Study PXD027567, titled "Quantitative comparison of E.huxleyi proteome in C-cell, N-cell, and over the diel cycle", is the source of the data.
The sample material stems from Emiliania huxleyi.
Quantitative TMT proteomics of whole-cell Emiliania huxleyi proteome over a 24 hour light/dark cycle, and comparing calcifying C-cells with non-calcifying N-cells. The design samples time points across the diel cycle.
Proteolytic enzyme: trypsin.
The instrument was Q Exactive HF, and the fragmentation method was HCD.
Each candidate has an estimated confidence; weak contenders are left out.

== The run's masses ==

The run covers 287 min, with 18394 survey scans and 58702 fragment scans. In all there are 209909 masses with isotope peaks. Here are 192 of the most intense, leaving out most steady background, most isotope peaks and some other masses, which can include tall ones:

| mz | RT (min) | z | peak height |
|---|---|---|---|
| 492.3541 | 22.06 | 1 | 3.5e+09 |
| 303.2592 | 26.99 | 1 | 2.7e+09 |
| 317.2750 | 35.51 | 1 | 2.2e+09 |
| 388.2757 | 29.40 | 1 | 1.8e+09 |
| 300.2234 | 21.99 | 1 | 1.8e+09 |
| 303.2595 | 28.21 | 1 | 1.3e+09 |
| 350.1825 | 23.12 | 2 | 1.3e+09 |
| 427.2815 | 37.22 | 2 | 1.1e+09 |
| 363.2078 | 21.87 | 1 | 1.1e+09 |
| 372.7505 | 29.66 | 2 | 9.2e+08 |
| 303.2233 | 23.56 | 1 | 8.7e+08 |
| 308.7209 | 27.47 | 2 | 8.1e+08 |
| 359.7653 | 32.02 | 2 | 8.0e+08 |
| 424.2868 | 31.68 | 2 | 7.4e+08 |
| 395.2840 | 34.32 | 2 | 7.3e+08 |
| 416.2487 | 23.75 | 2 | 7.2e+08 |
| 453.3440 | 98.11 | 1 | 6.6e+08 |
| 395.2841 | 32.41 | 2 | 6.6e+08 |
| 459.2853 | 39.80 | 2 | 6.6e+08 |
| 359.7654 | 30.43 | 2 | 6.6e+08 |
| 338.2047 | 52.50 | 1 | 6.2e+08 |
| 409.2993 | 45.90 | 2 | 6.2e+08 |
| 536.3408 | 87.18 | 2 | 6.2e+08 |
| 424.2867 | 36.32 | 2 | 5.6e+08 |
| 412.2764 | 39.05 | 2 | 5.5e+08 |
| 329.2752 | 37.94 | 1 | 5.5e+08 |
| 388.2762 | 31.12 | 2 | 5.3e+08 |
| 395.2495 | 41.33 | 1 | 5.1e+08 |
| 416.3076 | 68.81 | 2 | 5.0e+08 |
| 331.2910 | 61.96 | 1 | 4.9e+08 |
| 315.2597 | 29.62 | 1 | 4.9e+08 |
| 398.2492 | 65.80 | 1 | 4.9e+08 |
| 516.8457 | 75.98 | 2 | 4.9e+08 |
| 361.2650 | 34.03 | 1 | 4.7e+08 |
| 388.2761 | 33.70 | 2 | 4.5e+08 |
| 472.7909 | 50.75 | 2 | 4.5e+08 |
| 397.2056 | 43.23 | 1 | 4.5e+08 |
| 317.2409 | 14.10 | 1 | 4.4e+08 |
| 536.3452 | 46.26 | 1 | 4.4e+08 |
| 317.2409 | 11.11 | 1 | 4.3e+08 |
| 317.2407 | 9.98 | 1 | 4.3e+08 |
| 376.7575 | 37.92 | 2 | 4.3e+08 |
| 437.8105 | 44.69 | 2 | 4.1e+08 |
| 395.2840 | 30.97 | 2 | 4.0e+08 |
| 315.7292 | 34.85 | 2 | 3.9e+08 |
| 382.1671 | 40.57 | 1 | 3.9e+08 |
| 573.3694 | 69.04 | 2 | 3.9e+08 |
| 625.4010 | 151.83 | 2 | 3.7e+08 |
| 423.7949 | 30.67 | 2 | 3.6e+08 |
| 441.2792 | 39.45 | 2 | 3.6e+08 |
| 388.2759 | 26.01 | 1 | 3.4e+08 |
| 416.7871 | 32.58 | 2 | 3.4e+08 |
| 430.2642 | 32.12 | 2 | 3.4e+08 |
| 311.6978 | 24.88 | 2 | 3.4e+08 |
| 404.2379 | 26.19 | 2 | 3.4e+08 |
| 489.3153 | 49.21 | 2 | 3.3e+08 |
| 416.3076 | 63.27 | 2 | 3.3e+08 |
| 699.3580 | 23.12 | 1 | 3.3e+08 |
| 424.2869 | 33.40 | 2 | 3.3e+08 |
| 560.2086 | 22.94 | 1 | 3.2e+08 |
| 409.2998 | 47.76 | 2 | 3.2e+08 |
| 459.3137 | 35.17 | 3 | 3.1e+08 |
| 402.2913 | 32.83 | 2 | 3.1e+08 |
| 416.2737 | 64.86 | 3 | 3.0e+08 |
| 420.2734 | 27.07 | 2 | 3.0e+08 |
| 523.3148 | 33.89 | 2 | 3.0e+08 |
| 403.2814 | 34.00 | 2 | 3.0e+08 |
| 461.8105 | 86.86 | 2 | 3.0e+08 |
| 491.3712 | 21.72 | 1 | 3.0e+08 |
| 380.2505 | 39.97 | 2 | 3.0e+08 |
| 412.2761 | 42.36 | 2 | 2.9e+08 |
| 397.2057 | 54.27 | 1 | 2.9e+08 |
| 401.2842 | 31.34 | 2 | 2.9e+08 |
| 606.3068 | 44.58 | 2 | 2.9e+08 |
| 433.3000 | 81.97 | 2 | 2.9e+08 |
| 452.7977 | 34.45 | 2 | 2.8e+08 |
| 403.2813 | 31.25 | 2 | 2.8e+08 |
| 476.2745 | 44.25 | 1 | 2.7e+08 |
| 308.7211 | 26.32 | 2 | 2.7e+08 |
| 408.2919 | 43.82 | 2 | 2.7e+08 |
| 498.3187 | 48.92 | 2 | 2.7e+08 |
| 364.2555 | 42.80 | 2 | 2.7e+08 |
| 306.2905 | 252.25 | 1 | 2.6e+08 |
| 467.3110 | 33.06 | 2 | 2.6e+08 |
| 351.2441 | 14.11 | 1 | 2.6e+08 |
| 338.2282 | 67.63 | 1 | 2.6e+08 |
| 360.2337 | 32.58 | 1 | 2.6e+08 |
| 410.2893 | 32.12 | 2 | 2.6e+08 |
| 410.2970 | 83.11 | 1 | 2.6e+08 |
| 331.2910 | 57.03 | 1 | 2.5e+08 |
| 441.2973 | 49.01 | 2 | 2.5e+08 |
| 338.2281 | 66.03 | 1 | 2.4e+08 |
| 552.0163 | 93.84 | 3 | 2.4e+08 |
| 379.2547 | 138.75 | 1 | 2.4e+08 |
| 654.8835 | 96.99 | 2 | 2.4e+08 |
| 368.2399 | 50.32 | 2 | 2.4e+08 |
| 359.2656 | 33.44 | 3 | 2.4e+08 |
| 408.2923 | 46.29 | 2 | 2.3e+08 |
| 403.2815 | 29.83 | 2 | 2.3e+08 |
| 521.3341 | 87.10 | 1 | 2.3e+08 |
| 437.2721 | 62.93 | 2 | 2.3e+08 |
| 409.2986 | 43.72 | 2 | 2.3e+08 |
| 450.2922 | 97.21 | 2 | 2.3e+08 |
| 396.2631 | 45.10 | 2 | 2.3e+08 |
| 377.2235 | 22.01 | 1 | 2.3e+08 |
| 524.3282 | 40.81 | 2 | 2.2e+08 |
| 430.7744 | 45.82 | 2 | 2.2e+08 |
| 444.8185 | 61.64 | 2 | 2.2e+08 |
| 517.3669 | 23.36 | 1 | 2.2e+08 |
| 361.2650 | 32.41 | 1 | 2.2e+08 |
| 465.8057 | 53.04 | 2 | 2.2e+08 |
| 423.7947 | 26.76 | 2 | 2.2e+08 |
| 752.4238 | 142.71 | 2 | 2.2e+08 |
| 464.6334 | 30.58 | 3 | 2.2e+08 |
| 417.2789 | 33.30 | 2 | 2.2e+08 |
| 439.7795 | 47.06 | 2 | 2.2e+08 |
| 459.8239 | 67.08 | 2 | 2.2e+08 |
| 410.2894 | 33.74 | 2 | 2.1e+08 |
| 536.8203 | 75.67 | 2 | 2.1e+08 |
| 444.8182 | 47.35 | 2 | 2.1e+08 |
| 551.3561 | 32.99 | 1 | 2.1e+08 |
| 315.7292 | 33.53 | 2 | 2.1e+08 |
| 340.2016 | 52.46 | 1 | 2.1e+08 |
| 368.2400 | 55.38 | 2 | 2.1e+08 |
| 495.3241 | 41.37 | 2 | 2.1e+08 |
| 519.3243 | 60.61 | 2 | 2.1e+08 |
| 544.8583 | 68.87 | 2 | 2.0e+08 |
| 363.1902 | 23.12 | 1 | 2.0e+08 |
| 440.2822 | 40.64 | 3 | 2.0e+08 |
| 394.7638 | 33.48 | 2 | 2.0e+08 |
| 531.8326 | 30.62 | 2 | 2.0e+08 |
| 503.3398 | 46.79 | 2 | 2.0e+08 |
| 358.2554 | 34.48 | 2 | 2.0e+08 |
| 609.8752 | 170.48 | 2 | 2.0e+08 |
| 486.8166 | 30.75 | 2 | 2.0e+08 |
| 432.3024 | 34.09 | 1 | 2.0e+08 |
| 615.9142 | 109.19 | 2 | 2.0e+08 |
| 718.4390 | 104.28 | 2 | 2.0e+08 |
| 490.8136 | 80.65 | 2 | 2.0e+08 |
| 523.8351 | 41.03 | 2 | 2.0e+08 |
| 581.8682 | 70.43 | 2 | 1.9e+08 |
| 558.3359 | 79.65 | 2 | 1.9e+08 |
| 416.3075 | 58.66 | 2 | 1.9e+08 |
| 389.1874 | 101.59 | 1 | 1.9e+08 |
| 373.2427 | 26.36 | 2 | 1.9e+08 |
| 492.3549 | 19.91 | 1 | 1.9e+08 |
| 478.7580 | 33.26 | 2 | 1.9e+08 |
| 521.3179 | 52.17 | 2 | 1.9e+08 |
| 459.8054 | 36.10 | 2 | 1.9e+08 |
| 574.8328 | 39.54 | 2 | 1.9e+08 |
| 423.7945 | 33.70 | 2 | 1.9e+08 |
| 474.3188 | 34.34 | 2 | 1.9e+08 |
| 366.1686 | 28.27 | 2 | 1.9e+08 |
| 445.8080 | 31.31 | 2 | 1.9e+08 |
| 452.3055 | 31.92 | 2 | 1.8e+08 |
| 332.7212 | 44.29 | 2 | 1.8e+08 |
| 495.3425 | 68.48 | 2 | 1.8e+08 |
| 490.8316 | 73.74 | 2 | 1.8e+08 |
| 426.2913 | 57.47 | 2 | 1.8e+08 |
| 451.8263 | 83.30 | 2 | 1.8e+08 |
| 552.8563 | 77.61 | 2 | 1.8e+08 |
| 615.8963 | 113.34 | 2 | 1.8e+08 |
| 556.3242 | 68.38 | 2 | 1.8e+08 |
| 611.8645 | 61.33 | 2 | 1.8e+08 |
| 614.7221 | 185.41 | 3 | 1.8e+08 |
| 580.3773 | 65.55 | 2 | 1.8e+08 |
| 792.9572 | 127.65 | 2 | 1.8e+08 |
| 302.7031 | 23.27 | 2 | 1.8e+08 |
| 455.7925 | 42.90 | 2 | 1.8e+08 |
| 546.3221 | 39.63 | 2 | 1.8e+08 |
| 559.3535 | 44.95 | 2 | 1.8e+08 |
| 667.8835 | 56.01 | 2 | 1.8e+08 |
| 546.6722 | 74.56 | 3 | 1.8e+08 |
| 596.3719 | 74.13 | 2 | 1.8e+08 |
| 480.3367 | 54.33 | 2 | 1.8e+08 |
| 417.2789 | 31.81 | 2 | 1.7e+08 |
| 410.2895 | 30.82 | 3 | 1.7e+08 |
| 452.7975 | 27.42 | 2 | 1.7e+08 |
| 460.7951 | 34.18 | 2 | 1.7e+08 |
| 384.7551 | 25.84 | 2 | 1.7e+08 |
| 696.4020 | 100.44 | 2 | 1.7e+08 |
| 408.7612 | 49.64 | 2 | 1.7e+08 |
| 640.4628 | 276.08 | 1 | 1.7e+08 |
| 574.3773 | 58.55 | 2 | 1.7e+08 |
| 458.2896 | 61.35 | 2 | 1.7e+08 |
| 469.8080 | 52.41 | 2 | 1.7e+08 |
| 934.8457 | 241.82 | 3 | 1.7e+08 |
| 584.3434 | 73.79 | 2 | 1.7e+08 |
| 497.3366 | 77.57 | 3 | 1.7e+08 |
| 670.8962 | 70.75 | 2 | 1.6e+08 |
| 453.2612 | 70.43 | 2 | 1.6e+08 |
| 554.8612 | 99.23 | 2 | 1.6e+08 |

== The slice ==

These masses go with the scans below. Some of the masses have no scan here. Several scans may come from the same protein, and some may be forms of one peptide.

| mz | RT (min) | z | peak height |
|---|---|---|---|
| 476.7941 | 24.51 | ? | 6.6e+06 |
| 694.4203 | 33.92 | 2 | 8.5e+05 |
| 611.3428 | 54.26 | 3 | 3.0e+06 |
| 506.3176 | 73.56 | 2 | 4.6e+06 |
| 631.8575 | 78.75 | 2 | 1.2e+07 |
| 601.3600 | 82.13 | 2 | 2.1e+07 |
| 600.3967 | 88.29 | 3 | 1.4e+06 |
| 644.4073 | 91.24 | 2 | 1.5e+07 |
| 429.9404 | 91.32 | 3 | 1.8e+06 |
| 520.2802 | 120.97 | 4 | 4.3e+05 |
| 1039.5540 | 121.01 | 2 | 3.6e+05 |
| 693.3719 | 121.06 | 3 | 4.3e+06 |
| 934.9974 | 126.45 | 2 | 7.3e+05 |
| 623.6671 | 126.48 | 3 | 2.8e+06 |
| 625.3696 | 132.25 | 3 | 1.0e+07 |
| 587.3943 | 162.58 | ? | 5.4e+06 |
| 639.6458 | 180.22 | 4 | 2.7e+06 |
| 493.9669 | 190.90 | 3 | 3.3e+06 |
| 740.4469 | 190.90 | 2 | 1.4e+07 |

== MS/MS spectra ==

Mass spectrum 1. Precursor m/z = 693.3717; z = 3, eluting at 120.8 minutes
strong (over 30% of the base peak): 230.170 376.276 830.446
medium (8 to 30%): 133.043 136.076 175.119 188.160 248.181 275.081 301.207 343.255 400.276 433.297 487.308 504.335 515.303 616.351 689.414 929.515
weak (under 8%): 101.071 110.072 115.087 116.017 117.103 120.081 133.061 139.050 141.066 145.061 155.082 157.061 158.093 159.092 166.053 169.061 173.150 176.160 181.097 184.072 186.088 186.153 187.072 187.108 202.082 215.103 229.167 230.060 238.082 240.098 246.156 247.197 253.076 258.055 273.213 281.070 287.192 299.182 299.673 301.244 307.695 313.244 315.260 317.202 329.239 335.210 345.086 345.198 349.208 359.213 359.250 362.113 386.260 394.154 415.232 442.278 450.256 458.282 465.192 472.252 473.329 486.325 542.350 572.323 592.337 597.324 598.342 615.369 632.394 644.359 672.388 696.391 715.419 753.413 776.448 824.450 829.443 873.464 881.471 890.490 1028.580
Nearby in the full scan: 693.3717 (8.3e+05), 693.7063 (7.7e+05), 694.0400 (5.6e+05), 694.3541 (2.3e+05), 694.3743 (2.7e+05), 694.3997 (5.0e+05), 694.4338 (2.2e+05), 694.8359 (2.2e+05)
Suggested sequence: [TMT6plex]-IGDTVDVVC[Carbamidomethyl]NSGQQK[TMT6plex] [secure]
Annotation: 230.170: cleaved tag; 376.276: y1; 830.446: b6; 504.335: y2; 515.303: b3; 616.351: b4; 929.515: b7; 487.308: a3; 689.414: y4; 133.043: immonium C(cam); 343.255: b1; 400.276: b2; 315.260: a1; 598.342: b4-H2O; 715.419: b5; 615.369: y3-NH3; 486.325: y2-H2O; 776.448: y5; 632.394: y3; 1028.580: b8; 672.388: y4-NH3; 101.071: immonium Q; 890.490: y6; 362.113: int(C[Carbamidomethyl]NS); 873.464: y6-NH3; 359.250: y1-NH3

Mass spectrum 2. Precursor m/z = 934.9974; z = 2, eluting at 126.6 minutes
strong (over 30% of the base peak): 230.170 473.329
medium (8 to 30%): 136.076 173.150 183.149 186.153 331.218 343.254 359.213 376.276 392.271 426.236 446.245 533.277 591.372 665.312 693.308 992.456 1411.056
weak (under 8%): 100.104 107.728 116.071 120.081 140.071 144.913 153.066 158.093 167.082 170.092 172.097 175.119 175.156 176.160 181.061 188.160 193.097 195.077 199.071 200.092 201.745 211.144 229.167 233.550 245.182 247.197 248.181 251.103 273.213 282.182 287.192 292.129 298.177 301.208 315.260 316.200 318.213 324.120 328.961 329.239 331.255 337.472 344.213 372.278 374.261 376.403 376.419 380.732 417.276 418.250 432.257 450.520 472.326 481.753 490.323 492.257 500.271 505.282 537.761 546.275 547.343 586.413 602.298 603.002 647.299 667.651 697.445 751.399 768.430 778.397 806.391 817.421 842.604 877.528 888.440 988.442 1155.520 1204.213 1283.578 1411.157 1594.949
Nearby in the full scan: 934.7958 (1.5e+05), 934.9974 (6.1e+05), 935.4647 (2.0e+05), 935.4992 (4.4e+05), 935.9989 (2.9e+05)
Suggested sequence: [TMT6plex]-ESSC[Carbamidomethyl]IEGYQLPK[TMT6plex] [secure]
Annotation: 230.170: cleaved tag; 473.329: y2; 376.276: y1; 359.213: b1; 136.076: immonium Y; 992.456: b7; 693.308: b4; 446.245: b2; 665.312: a4; 331.218: a1; 533.277: b3; 806.391: b5; 418.250: a2; 586.413: y3; 1283.578: b9; 778.397: a5; 505.282: a3; 1155.520: b8; 697.445: y4-NH3; 877.528: y5

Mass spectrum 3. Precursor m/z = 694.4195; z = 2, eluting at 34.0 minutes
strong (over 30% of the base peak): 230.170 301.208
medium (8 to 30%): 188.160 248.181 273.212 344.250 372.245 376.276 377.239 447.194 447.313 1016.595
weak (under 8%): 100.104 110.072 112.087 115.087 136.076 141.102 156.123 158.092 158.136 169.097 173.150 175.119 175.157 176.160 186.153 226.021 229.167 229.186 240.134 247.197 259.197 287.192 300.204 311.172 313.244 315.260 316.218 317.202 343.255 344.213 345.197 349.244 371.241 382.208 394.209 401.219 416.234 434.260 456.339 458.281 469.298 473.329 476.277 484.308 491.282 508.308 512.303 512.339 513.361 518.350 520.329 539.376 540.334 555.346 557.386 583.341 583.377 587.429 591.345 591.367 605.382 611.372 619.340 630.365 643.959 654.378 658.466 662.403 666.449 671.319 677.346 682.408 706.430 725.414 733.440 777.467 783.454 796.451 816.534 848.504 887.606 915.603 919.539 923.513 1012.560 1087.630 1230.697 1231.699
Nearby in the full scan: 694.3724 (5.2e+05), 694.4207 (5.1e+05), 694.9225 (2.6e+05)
Suggested sequence: [TMT6plex]-AAPAAATSAAK[TMT6plex] [secure]
Annotation: 230.170: cleaved tag; 301.208: b1; 372.245: b2; 273.212: a1; 376.276: y1; 344.250: a2; 1016.595: y9; 447.313: y2; 611.372: b5; 605.382: y4; 540.334: b4; 518.350: y3; 240.134: int(APA); 706.430: y5; 777.467: y6; 311.172: int(APAA); 682.408: b6; 848.504: y7; 512.339: a4; 1087.630: y10; 583.377: a5; 469.298: b3; 923.513: b9-H2O; 919.539: y8; 783.454: b7; 1012.560: b10

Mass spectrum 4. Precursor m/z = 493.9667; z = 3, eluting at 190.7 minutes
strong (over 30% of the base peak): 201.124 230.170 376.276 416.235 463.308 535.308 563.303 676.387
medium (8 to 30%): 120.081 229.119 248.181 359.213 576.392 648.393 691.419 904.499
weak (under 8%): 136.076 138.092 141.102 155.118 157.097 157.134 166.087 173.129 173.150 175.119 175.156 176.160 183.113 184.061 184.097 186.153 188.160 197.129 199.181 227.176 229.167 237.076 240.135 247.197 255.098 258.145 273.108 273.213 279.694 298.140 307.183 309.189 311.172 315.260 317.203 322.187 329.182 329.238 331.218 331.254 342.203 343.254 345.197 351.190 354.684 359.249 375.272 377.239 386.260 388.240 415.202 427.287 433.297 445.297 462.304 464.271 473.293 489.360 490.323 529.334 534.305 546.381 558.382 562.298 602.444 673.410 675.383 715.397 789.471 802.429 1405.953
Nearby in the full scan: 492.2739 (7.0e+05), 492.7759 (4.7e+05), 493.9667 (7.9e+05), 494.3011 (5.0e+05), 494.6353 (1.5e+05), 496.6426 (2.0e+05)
Suggested sequence: [TMT6plex]-EGFLLDLSK[TMT6plex] [secure]
Annotation: 463.308: y2; 563.303: b3; 376.276: y1; 230.170: cleaved tag; 676.387: b4; 535.308: a3; 416.235: b2; 201.124: int(LS); 576.392: y3; 120.081: immonium F; 648.393: a4; 229.119: int(LD); 904.499: b6; 359.213: b1; 691.419: y4; 183.113: int(LS-H2O); 331.218: a1; 199.181: int(LL-CO); 445.297: y2-H2O; 342.203: int(LLD); 558.382: y3-H2O; 673.410: y4-H2O; 789.471: b5; 227.176: int(LL); 173.129: int(LS-CO); 359.249: y1-NH3; 388.240: a2; 279.694: y3-H2O^2

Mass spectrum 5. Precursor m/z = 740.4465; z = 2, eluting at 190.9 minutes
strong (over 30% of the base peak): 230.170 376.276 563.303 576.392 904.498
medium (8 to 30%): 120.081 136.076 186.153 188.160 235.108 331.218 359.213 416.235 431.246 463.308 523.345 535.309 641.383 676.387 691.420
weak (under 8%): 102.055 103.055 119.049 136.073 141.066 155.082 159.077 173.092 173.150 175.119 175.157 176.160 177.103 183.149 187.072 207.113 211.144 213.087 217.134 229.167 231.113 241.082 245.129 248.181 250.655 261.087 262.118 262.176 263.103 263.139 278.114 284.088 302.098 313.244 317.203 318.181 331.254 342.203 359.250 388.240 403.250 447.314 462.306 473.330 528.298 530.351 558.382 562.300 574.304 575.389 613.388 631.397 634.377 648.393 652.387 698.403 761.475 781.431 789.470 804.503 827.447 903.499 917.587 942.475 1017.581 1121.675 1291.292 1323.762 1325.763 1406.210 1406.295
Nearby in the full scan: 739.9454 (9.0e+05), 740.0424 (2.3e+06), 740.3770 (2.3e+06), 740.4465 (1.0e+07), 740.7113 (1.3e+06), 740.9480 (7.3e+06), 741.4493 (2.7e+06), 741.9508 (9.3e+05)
The same neutral mass as scan 4, in a different charge state and at about the same time. The peaks in common include scan 4's b3, b4, b5, b6, y1, y2, y3 and y4.
Suggested sequence: [TMT6plex]-EGFLLDLSK[TMT6plex] [secure]
Annotation: 230.170: cleaved tag; 376.276: y1; 576.392: y3; 563.303: b3; 904.498: b6; 120.081: immonium F; 359.213: b1; 535.309: a3; 676.387: b4; 416.235: b2; 331.218: a1; 463.308: y2; 691.420: y4; 789.470: b5; 648.393: a4; 917.587: y6; 804.503: y5; 1017.581: b7; 1121.675: y8; 342.203: int(LLD); 102.055: immonium E; 558.382: y3-H2O; 359.250: y1-NH3; 761.475: a5; 388.240: a2; 318.181: int(GFL)

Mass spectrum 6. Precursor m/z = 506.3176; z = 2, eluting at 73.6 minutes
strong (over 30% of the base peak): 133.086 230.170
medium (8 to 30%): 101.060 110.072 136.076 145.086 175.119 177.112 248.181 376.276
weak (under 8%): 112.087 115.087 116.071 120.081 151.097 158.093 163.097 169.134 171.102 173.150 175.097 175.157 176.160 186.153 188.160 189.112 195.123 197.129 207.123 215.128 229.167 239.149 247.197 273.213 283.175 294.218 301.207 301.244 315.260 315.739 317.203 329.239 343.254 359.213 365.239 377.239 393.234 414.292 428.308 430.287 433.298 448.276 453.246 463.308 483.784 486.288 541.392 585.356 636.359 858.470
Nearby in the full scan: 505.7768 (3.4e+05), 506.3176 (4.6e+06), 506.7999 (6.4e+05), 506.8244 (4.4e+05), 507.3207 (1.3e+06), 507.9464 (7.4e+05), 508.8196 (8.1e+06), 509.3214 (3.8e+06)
Suggested sequence: unidentified

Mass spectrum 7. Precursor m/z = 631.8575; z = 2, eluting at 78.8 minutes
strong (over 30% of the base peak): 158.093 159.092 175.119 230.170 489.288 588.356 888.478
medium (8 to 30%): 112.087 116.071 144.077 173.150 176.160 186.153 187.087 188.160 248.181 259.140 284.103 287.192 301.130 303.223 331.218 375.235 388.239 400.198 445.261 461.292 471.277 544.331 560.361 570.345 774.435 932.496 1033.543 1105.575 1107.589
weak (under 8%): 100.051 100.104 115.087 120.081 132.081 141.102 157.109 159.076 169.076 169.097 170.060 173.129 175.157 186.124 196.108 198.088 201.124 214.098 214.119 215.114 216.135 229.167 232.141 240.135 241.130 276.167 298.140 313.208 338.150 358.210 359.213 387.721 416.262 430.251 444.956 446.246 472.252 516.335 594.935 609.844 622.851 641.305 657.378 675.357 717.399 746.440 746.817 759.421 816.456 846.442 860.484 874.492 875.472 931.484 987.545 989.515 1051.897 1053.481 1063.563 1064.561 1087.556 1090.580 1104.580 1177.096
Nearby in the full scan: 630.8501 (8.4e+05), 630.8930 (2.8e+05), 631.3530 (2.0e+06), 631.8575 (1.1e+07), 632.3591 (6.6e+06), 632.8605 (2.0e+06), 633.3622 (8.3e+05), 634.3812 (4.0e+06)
Suggested sequence: [TMT6plex]-TGTVWNVTR [secure]
Annotation: 230.170: cleaved tag; 175.119: y1; 588.356: b4; 159.092: immonium W; 489.288: b3; 888.478: b6; 158.093: y1-NH3; 301.130: int(WN); 259.140: y2-NH3; 560.361: a4; 932.496: y8; 774.435: b5; 331.218: b1; 303.223: a1; 471.277: b3-H2O; 570.345: b4-H2O; 388.239: b2; 461.292: a3; 112.087: immonium R-NH3; 400.198: int(VWN); 375.235: y3; 276.167: y2; 201.124: int(TV); 675.357: y5; 472.252: y4-NH3; 214.119: int(NV); 987.545: b7; 157.109: y1-H2O; 387.721: y6^2; 746.440: a5; 860.484: a6; 622.851: precursor-H2O^2; 186.124: int(NV-CO); 173.129: int(TV-CO); 159.076: int(GT); 875.472: y7; 358.210: y3-NH3

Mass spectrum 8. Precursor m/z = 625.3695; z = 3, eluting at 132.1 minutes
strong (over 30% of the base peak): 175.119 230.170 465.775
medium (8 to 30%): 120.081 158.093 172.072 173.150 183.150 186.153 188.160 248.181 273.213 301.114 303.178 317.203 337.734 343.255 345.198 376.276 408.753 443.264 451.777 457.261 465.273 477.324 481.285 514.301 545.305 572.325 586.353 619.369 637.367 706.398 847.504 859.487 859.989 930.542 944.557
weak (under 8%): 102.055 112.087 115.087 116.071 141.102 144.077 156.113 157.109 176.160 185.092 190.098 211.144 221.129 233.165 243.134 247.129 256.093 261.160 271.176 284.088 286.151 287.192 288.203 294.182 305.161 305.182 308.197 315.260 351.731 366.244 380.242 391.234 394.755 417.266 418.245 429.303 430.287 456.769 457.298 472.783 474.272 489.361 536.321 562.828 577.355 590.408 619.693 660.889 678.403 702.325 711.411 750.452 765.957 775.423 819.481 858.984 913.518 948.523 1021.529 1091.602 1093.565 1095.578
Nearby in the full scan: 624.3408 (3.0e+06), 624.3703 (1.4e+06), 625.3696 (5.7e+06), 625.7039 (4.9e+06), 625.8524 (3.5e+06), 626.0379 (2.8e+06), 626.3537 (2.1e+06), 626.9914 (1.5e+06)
Suggested sequence: [TMT6plex]-DK[TMT6plex]GGNPPLTTFLR [secure]
Annotation: 230.170: cleaved tag; 465.775: b5^2; 175.119: y1; 120.081: immonium F; 944.557: y8; 345.198: b1; 514.301: b6^2; 158.093: y1-NH3; 847.504: y7; 930.542: b5; 408.753: b4^2; 619.369: b8^2; 172.072: int(GN); 183.150: int(PL-CO); 317.203: a1; 637.367: y5; 586.353: int(K[TMT6plex]GGN); 457.261: b5-NH3^2; 233.165: int(FL-CO); 472.783: y8^2; 308.197: int(PPL); 157.109: y1-H2O; 660.889: b9-H2O^2; 562.828: b7^2; 271.176: y2-NH3; 750.452: y6; 288.203: y2; 112.087: immonium R-NH3; 418.245: y3-NH3; 456.769: b5-H2O^2; 211.144: int(PL); 144.077: int(GN-CO); 711.411: b10-H2O^2; 351.731: b2^2; 380.242: b3^2; 261.160: int(FL); 913.518: b5-NH3; 536.321: y4; 619.693: precursor-NH3^3

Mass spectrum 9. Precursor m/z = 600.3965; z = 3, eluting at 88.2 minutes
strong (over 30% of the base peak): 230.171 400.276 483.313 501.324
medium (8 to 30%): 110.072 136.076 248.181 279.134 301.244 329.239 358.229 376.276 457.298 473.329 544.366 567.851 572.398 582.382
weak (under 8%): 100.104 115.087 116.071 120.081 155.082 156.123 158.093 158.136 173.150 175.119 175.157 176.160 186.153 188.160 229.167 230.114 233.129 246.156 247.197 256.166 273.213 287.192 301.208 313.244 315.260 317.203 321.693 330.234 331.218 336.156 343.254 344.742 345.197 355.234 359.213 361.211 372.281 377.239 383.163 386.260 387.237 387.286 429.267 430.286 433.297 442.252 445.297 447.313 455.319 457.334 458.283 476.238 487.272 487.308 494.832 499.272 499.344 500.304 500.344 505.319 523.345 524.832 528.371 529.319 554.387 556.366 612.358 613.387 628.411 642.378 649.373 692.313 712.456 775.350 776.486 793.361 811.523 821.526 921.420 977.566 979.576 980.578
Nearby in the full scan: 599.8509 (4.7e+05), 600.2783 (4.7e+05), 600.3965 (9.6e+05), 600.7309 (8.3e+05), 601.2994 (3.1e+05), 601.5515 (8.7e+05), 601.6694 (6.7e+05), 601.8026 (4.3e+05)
Suggested sequence: [TMT6plex]-QAALVVSK[TMT6plex]PAK[TMT6plex] [probable]
Annotation: 230.171: cleaved tag; 376.276: y1; 544.366: y3; 358.229: b1; 500.304: b3; 613.387: b4; 429.267: b2; 712.456: b5; 330.234: a1; 447.313: y2; 811.523: b6; 628.411: b8^2; 494.832: y5^2; 430.286: y2-NH3

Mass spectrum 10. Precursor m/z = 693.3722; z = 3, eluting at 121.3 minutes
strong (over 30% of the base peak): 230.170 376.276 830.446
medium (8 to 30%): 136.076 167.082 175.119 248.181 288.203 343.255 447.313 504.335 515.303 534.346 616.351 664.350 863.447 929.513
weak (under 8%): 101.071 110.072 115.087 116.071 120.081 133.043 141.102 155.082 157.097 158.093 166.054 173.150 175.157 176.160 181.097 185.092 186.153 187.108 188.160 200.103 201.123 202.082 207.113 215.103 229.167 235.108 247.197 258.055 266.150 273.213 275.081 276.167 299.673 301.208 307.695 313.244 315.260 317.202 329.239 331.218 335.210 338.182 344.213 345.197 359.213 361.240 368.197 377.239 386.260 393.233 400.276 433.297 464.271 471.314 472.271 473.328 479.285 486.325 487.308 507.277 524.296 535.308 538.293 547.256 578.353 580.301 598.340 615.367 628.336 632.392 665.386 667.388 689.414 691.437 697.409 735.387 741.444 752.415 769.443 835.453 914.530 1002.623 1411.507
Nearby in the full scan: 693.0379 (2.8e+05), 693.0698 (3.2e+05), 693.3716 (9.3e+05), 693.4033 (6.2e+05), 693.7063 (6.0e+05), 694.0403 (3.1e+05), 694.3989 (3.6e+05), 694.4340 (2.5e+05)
The same precursor as scan 1. The peaks in common include scan 1's b3, b4, b6, b7, y1, y2, y3 and y4.
Suggested sequence: [TMT6plex]-IGDTVDVVC[Carbamidomethyl]NSGQQK[TMT6plex] [secure]
Annotation: 230.170: cleaved tag; 376.276: y1; 830.446: b6; 504.335: y2; 515.303: b3; 616.351: b4; 343.255: b1; 929.513: b7; 487.308: a3; 315.260: a1; 133.043: immonium C(cam); 689.414: y4; 697.409: b5-H2O; 598.340: b4-H2O; 400.276: b2; 101.071: immonium Q; 486.325: y2-H2O; 632.392: y3; 615.367: y3-NH3

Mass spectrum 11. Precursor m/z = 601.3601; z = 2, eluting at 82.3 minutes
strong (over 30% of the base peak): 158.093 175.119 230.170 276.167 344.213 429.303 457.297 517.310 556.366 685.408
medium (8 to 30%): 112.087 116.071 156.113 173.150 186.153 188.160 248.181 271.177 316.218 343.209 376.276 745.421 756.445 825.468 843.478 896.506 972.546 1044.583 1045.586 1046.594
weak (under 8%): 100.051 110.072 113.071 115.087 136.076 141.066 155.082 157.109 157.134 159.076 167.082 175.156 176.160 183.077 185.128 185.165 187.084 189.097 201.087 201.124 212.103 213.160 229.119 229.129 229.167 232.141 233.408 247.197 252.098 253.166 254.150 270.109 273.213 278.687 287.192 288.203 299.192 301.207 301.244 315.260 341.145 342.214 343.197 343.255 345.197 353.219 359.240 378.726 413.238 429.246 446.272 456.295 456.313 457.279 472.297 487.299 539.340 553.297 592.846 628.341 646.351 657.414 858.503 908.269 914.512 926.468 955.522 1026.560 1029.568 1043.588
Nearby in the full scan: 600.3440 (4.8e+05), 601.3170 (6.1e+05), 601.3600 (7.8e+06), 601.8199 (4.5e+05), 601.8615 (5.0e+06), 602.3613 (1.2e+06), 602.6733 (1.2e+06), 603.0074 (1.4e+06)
Suggested sequence: [TMT6plex]-NIVEASALR [secure]
Annotation: 175.119: y1; 230.170: cleaved tag; 344.213: b1; 457.297: b2; 685.408: b4; 556.366: b3; 158.093: y1-NH3; 517.310: y5; 429.303: a2; 271.177: y2-NH3; 825.468: b6-H2O; 316.218: a1; 843.478: b6; 756.445: b5; 112.087: immonium R-NH3; 896.506: b7-H2O; 745.421: y7; 157.134: int(AL-CO); 157.109: y1-H2O; 858.503: y8; 646.351: y6; 229.119: int(VE); 288.203: y2; 914.512: b7; 342.214: y3-NH3; 413.238: int(IVEA); 359.240: y3; 446.272: y4; 159.076: int(AS); 657.414: a4; 183.077: int(EA-H2O); 539.340: b3-NH3; 592.846: precursor-NH3^2; 141.066: int(AS-H2O); 185.128: int(AL); 628.341: y6-H2O; 343.197: int(ASAL); 213.160: int(IV); 429.246: y4-NH3; 185.165: int(IV-CO); 201.087: int(EA); 201.124: int(VE-CO)

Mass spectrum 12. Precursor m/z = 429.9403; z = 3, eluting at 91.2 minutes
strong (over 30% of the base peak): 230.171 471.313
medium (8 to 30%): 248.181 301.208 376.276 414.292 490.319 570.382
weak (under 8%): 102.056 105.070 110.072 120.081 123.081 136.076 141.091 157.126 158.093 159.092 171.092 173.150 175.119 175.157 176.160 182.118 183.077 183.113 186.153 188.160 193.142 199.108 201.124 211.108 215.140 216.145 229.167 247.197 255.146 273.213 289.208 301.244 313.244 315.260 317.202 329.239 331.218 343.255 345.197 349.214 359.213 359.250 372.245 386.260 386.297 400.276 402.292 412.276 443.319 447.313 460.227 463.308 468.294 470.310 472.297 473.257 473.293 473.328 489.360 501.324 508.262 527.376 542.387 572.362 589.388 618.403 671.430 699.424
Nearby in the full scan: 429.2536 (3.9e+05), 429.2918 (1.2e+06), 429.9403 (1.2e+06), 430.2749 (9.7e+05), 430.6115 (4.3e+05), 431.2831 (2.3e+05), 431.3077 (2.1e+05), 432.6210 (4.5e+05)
Suggested sequence: [TMT6plex]-AIGVEVNK[TMT6plex] [secure]
Annotation: 230.171: cleaved tag; 471.313: b3; 376.276: y1; 490.319: y2; 301.208: b1; 414.292: b2; 570.382: b4; 473.293: y2-NH3; 273.213: a1; 699.424: b5; 542.387: a4; 102.056: immonium E; 386.297: a2; 589.388: y3; 572.362: y3-NH3; 671.430: a5; 443.319: a3; 359.250: y1-NH3

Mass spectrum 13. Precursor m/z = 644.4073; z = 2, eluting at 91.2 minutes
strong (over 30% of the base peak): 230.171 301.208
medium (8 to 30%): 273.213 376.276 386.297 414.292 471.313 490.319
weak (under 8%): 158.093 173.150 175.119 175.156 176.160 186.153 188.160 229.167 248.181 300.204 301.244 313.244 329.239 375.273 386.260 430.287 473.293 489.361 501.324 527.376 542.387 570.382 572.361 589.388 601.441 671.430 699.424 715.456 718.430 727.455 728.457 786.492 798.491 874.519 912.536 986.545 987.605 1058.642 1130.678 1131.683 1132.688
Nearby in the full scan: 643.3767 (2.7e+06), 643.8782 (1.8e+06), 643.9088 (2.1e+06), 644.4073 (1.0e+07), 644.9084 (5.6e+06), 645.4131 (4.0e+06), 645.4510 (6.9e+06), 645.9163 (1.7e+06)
The same neutral mass as scan 12, in a different charge state and at about the same time. The peaks in common include that scan's b1, b2, b3, b4, b5, y1, y2 and y3.
Suggested sequence: [TMT6plex]-AIGVEVNK[TMT6plex] [secure]
Annotation: 230.171: cleaved tag; 301.208: b1; 273.213: a1; 376.276: y1; 414.292: b2; 471.313: b3; 490.319: y2; 386.297: a2; 570.382: b4; 699.424: b5; 589.388: y3; 874.519: y6; 542.387: a4; 572.361: y3-NH3; 987.605: y7; 718.430: y4; 473.293: y2-NH3; 671.430: a5; 798.491: b6; 912.536: b7

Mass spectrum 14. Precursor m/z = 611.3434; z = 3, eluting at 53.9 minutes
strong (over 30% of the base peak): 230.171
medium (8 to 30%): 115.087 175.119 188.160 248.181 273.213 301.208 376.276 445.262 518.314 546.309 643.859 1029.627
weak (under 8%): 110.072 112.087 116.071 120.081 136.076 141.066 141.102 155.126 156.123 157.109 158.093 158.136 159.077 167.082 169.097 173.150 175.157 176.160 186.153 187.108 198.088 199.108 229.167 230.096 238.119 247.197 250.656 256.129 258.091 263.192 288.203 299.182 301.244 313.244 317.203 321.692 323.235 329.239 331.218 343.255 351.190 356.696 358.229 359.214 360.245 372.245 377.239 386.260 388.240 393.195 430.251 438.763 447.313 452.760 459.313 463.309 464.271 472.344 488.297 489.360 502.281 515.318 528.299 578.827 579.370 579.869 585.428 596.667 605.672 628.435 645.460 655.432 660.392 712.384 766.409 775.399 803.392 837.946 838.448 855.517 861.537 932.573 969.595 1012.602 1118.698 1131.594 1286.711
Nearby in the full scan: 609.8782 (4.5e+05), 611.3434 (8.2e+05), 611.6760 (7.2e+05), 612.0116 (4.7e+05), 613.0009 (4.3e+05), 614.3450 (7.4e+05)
Suggested sequence: [TMT6plex]-ASGTPC[Carbamidomethyl]PASELK[TMT6plex]R [secure]
Annotation: 230.171: cleaved tag; 546.309: b4; 175.119: y1; 301.208: b1; 273.213: a1; 518.314: a4; 643.859: y9^2; 445.262: b3; 1029.627: y7; 515.318: y7^2; 528.299: b4-H2O; 803.392: b6; 323.235: y3^2; 158.093: y1-NH3; 388.240: b2; 775.399: a6; 605.672: precursor-NH3^3; 112.087: immonium R-NH3; 1012.602: y7-NH3; 1286.711: y9; 645.460: y3; 238.119: int(GTP-H2O); 766.409: y12^2; 360.245: a2; 932.573: y6; 855.517: int(PASELK[TMT6plex]); 861.537: y5; 628.435: y3-NH3; 256.129: int(GTP); 157.109: y1-H2O

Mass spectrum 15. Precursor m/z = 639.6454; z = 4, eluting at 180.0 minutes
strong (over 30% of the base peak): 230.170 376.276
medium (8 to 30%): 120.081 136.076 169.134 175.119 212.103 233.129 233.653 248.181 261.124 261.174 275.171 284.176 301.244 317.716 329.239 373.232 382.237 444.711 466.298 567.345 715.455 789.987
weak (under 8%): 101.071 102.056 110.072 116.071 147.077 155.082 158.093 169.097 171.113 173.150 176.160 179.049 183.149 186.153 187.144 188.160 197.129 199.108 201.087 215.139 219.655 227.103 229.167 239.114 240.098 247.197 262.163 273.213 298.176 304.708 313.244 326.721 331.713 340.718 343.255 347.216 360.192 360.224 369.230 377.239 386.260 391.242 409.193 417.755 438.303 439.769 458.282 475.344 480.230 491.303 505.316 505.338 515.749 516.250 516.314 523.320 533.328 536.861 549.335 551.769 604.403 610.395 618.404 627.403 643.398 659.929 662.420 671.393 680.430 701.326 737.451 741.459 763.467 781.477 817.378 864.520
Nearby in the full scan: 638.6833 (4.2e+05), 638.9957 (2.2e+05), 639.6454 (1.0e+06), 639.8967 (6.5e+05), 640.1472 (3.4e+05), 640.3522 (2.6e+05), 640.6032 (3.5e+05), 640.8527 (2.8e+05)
Suggested sequence: [TMT6plex]-VHTLTPVPYVFK[TMT6plex]PLEK[TMT6plex] [secure]
Annotation: 230.170: cleaved tag; 376.276: y1; 382.237: b5-H2O^2; 715.455: y4; 120.081: immonium F; 284.176: b3^2; 329.239: b1; 466.298: b2; 136.076: immonium Y; 275.171: b3-H2O^2; 233.653: b2^2; 567.345: b3; 789.987: y9^2; 301.244: a1; 610.395: y6^2; 110.072: immonium H; 549.335: b3-H2O; 523.320: y14^4; 659.929: y7^2; 864.520: int(PYVFK[TMT6plex]); 360.192: int(VPY); 763.467: b5-H2O; 680.430: b4; 505.316: y2; 536.861: y5^2; 439.769: b6^2; 438.303: a2; 781.477: b5; 604.403: int(VFK[TMT6plex]); 298.176: int(TPV); 102.056: immonium E; 618.404: y3; 391.242: b5^2; 662.420: b4-H2O; 331.713: b4-H2O^2; 340.718: b4^2; 741.459: y8^2

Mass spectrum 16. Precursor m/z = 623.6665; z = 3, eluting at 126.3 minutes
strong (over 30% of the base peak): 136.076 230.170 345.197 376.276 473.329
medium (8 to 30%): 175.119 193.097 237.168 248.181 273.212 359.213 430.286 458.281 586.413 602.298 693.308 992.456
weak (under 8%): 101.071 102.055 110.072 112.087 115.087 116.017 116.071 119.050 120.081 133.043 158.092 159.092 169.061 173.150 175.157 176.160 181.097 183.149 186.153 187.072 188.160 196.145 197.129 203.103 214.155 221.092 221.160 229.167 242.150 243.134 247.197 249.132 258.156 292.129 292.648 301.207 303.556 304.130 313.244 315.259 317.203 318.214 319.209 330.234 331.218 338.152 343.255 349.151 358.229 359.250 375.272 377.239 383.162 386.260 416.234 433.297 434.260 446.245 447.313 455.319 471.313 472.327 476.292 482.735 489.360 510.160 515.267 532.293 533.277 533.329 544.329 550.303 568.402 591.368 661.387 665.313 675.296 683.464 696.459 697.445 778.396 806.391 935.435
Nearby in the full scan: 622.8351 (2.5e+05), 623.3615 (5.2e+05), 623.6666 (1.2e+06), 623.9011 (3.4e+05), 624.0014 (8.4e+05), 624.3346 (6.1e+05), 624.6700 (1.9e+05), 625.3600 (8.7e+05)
Same neutral mass as scan 2, at another charge and at about the same time. Recurring here: scan 2's b2, b3, b4, b5, b7, y1, y2 and y3.
Suggested sequence: [TMT6plex]-ESSC[Carbamidomethyl]IEGYQLPK[TMT6plex] [secure]
Annotation: 473.329: y2; 230.170: cleaved tag; 136.076: immonium Y; 376.276: y1; 193.097: int(GY-CO); 237.168: y2^2; 693.308: b4; 992.456: b7; 586.413: y3; 359.213: b1; 292.129: int(YQ); 665.313: a4; 221.092: int(GY); 533.277: b3; 935.435: b6; 101.071: immonium Q; 806.391: b5; 515.267: b3-H2O; 102.055: immonium E; 331.218: a1; 214.155: int(QL-CO); 446.245: b2; 133.043: immonium C(cam); 187.072: int(EG); 455.319: y2-H2O; 243.134: int(IE); 778.396: a5; 169.061: int(EG-H2O); 697.445: y4-NH3; 568.402: y3-H2O; 349.151: int(GYQ); 359.250: y1-NH3; 675.296: b4-H2O; 696.459: y4-H2O; 242.150: int(QL)

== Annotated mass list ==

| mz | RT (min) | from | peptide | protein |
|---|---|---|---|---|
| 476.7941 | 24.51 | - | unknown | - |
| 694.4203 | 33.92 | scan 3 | [TMT6plex]-AAPAAATSAAK[TMT6plex] | Nucleoplasmin-like domain-containing protein (R1F4C4) |
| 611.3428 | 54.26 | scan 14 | [TMT6plex]-ASGTPC[Carbamidomethyl]PASELK[TMT6plex]R | 60S ribosomal protein L21 (R1DTA2) |
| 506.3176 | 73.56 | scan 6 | unknown | - |
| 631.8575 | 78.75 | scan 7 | [TMT6plex]-TGTVWNVTR | 60S ribosomal protein L21 (R1DTA2) |
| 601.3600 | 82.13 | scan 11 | [TMT6plex]-NIVEASALR | 40S ribosomal protein S26 (R1E604) |
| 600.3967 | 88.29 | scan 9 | [TMT6plex]-QAALVVSK[TMT6plex]PAK[TMT6plex] | Nucleoplasmin-like domain-containing protein (R1F4C4) |
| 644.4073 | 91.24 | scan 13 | [TMT6plex]-AIGVEVNK[TMT6plex] | 60S ribosomal protein L21 (R1DTA2) |
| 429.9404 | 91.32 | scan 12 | [TMT6plex]-AIGVEVNK[TMT6plex] | 60S ribosomal protein L21 (R1DTA2) |
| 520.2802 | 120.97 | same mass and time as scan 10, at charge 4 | [TMT6plex]-IGDTVDVVC[Carbamidomethyl]NSGQQK[TMT6plex] | 60S ribosomal protein L21 (R1DTA2) |
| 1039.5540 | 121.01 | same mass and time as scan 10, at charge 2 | [TMT6plex]-IGDTVDVVC[Carbamidomethyl]NSGQQK[TMT6plex] | 60S ribosomal protein L21 (R1DTA2) |
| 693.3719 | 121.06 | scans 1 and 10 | [TMT6plex]-IGDTVDVVC[Carbamidomethyl]NSGQQK[TMT6plex] | 60S ribosomal protein L21 (R1DTA2) |
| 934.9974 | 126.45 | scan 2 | [TMT6plex]-ESSC[Carbamidomethyl]IEGYQLPK[TMT6plex] | 40S ribosomal protein S26 (R1E604) |
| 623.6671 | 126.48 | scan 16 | [TMT6plex]-ESSC[Carbamidomethyl]IEGYQLPK[TMT6plex] | 40S ribosomal protein S26 (R1E604) |
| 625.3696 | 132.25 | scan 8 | [TMT6plex]-DK[TMT6plex]GGNPPLTTFLR | 60S ribosomal protein L21 (R1DTA2) |
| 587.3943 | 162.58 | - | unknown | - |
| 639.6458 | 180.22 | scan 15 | [TMT6plex]-VHTLTPVPYVFK[TMT6plex]PLEK[TMT6plex] | 60S ribosomal protein L21 (R1DTA2) |
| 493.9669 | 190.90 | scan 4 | [TMT6plex]-EGFLLDLSK[TMT6plex] | 60S ribosomal protein L21 (R1DTA2) |
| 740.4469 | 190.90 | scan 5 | [TMT6plex]-EGFLLDLSK[TMT6plex] | 60S ribosomal protein L21 (R1DTA2) |

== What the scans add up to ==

- Scans 1, 4, 5, 7, 8, 10, 12, 13, 14 and 15: 7 peptides of 60S ribosomal protein L21 (EMIHUDRAFT_436239, R1DTA2). These scans cover residues 26-38, 42-56, 67-75, 77-84, 127-139, 146-154 and 160-175 of its 182 residues.
- Scans 2, 11 and 16: 2 peptides of 40S ribosomal protein S26 (EMIHUDRAFT_450720, R1E604). These scans cover residues 43-51 and 55-66 of its 107 residues.
- Scans 3 and 9: 2 peptides of Nucleoplasmin-like domain-containing protein (EMIHUDRAFT_423609, R1F4C4). These scans cover residues 26-36 and 138-148 of its 162 residues.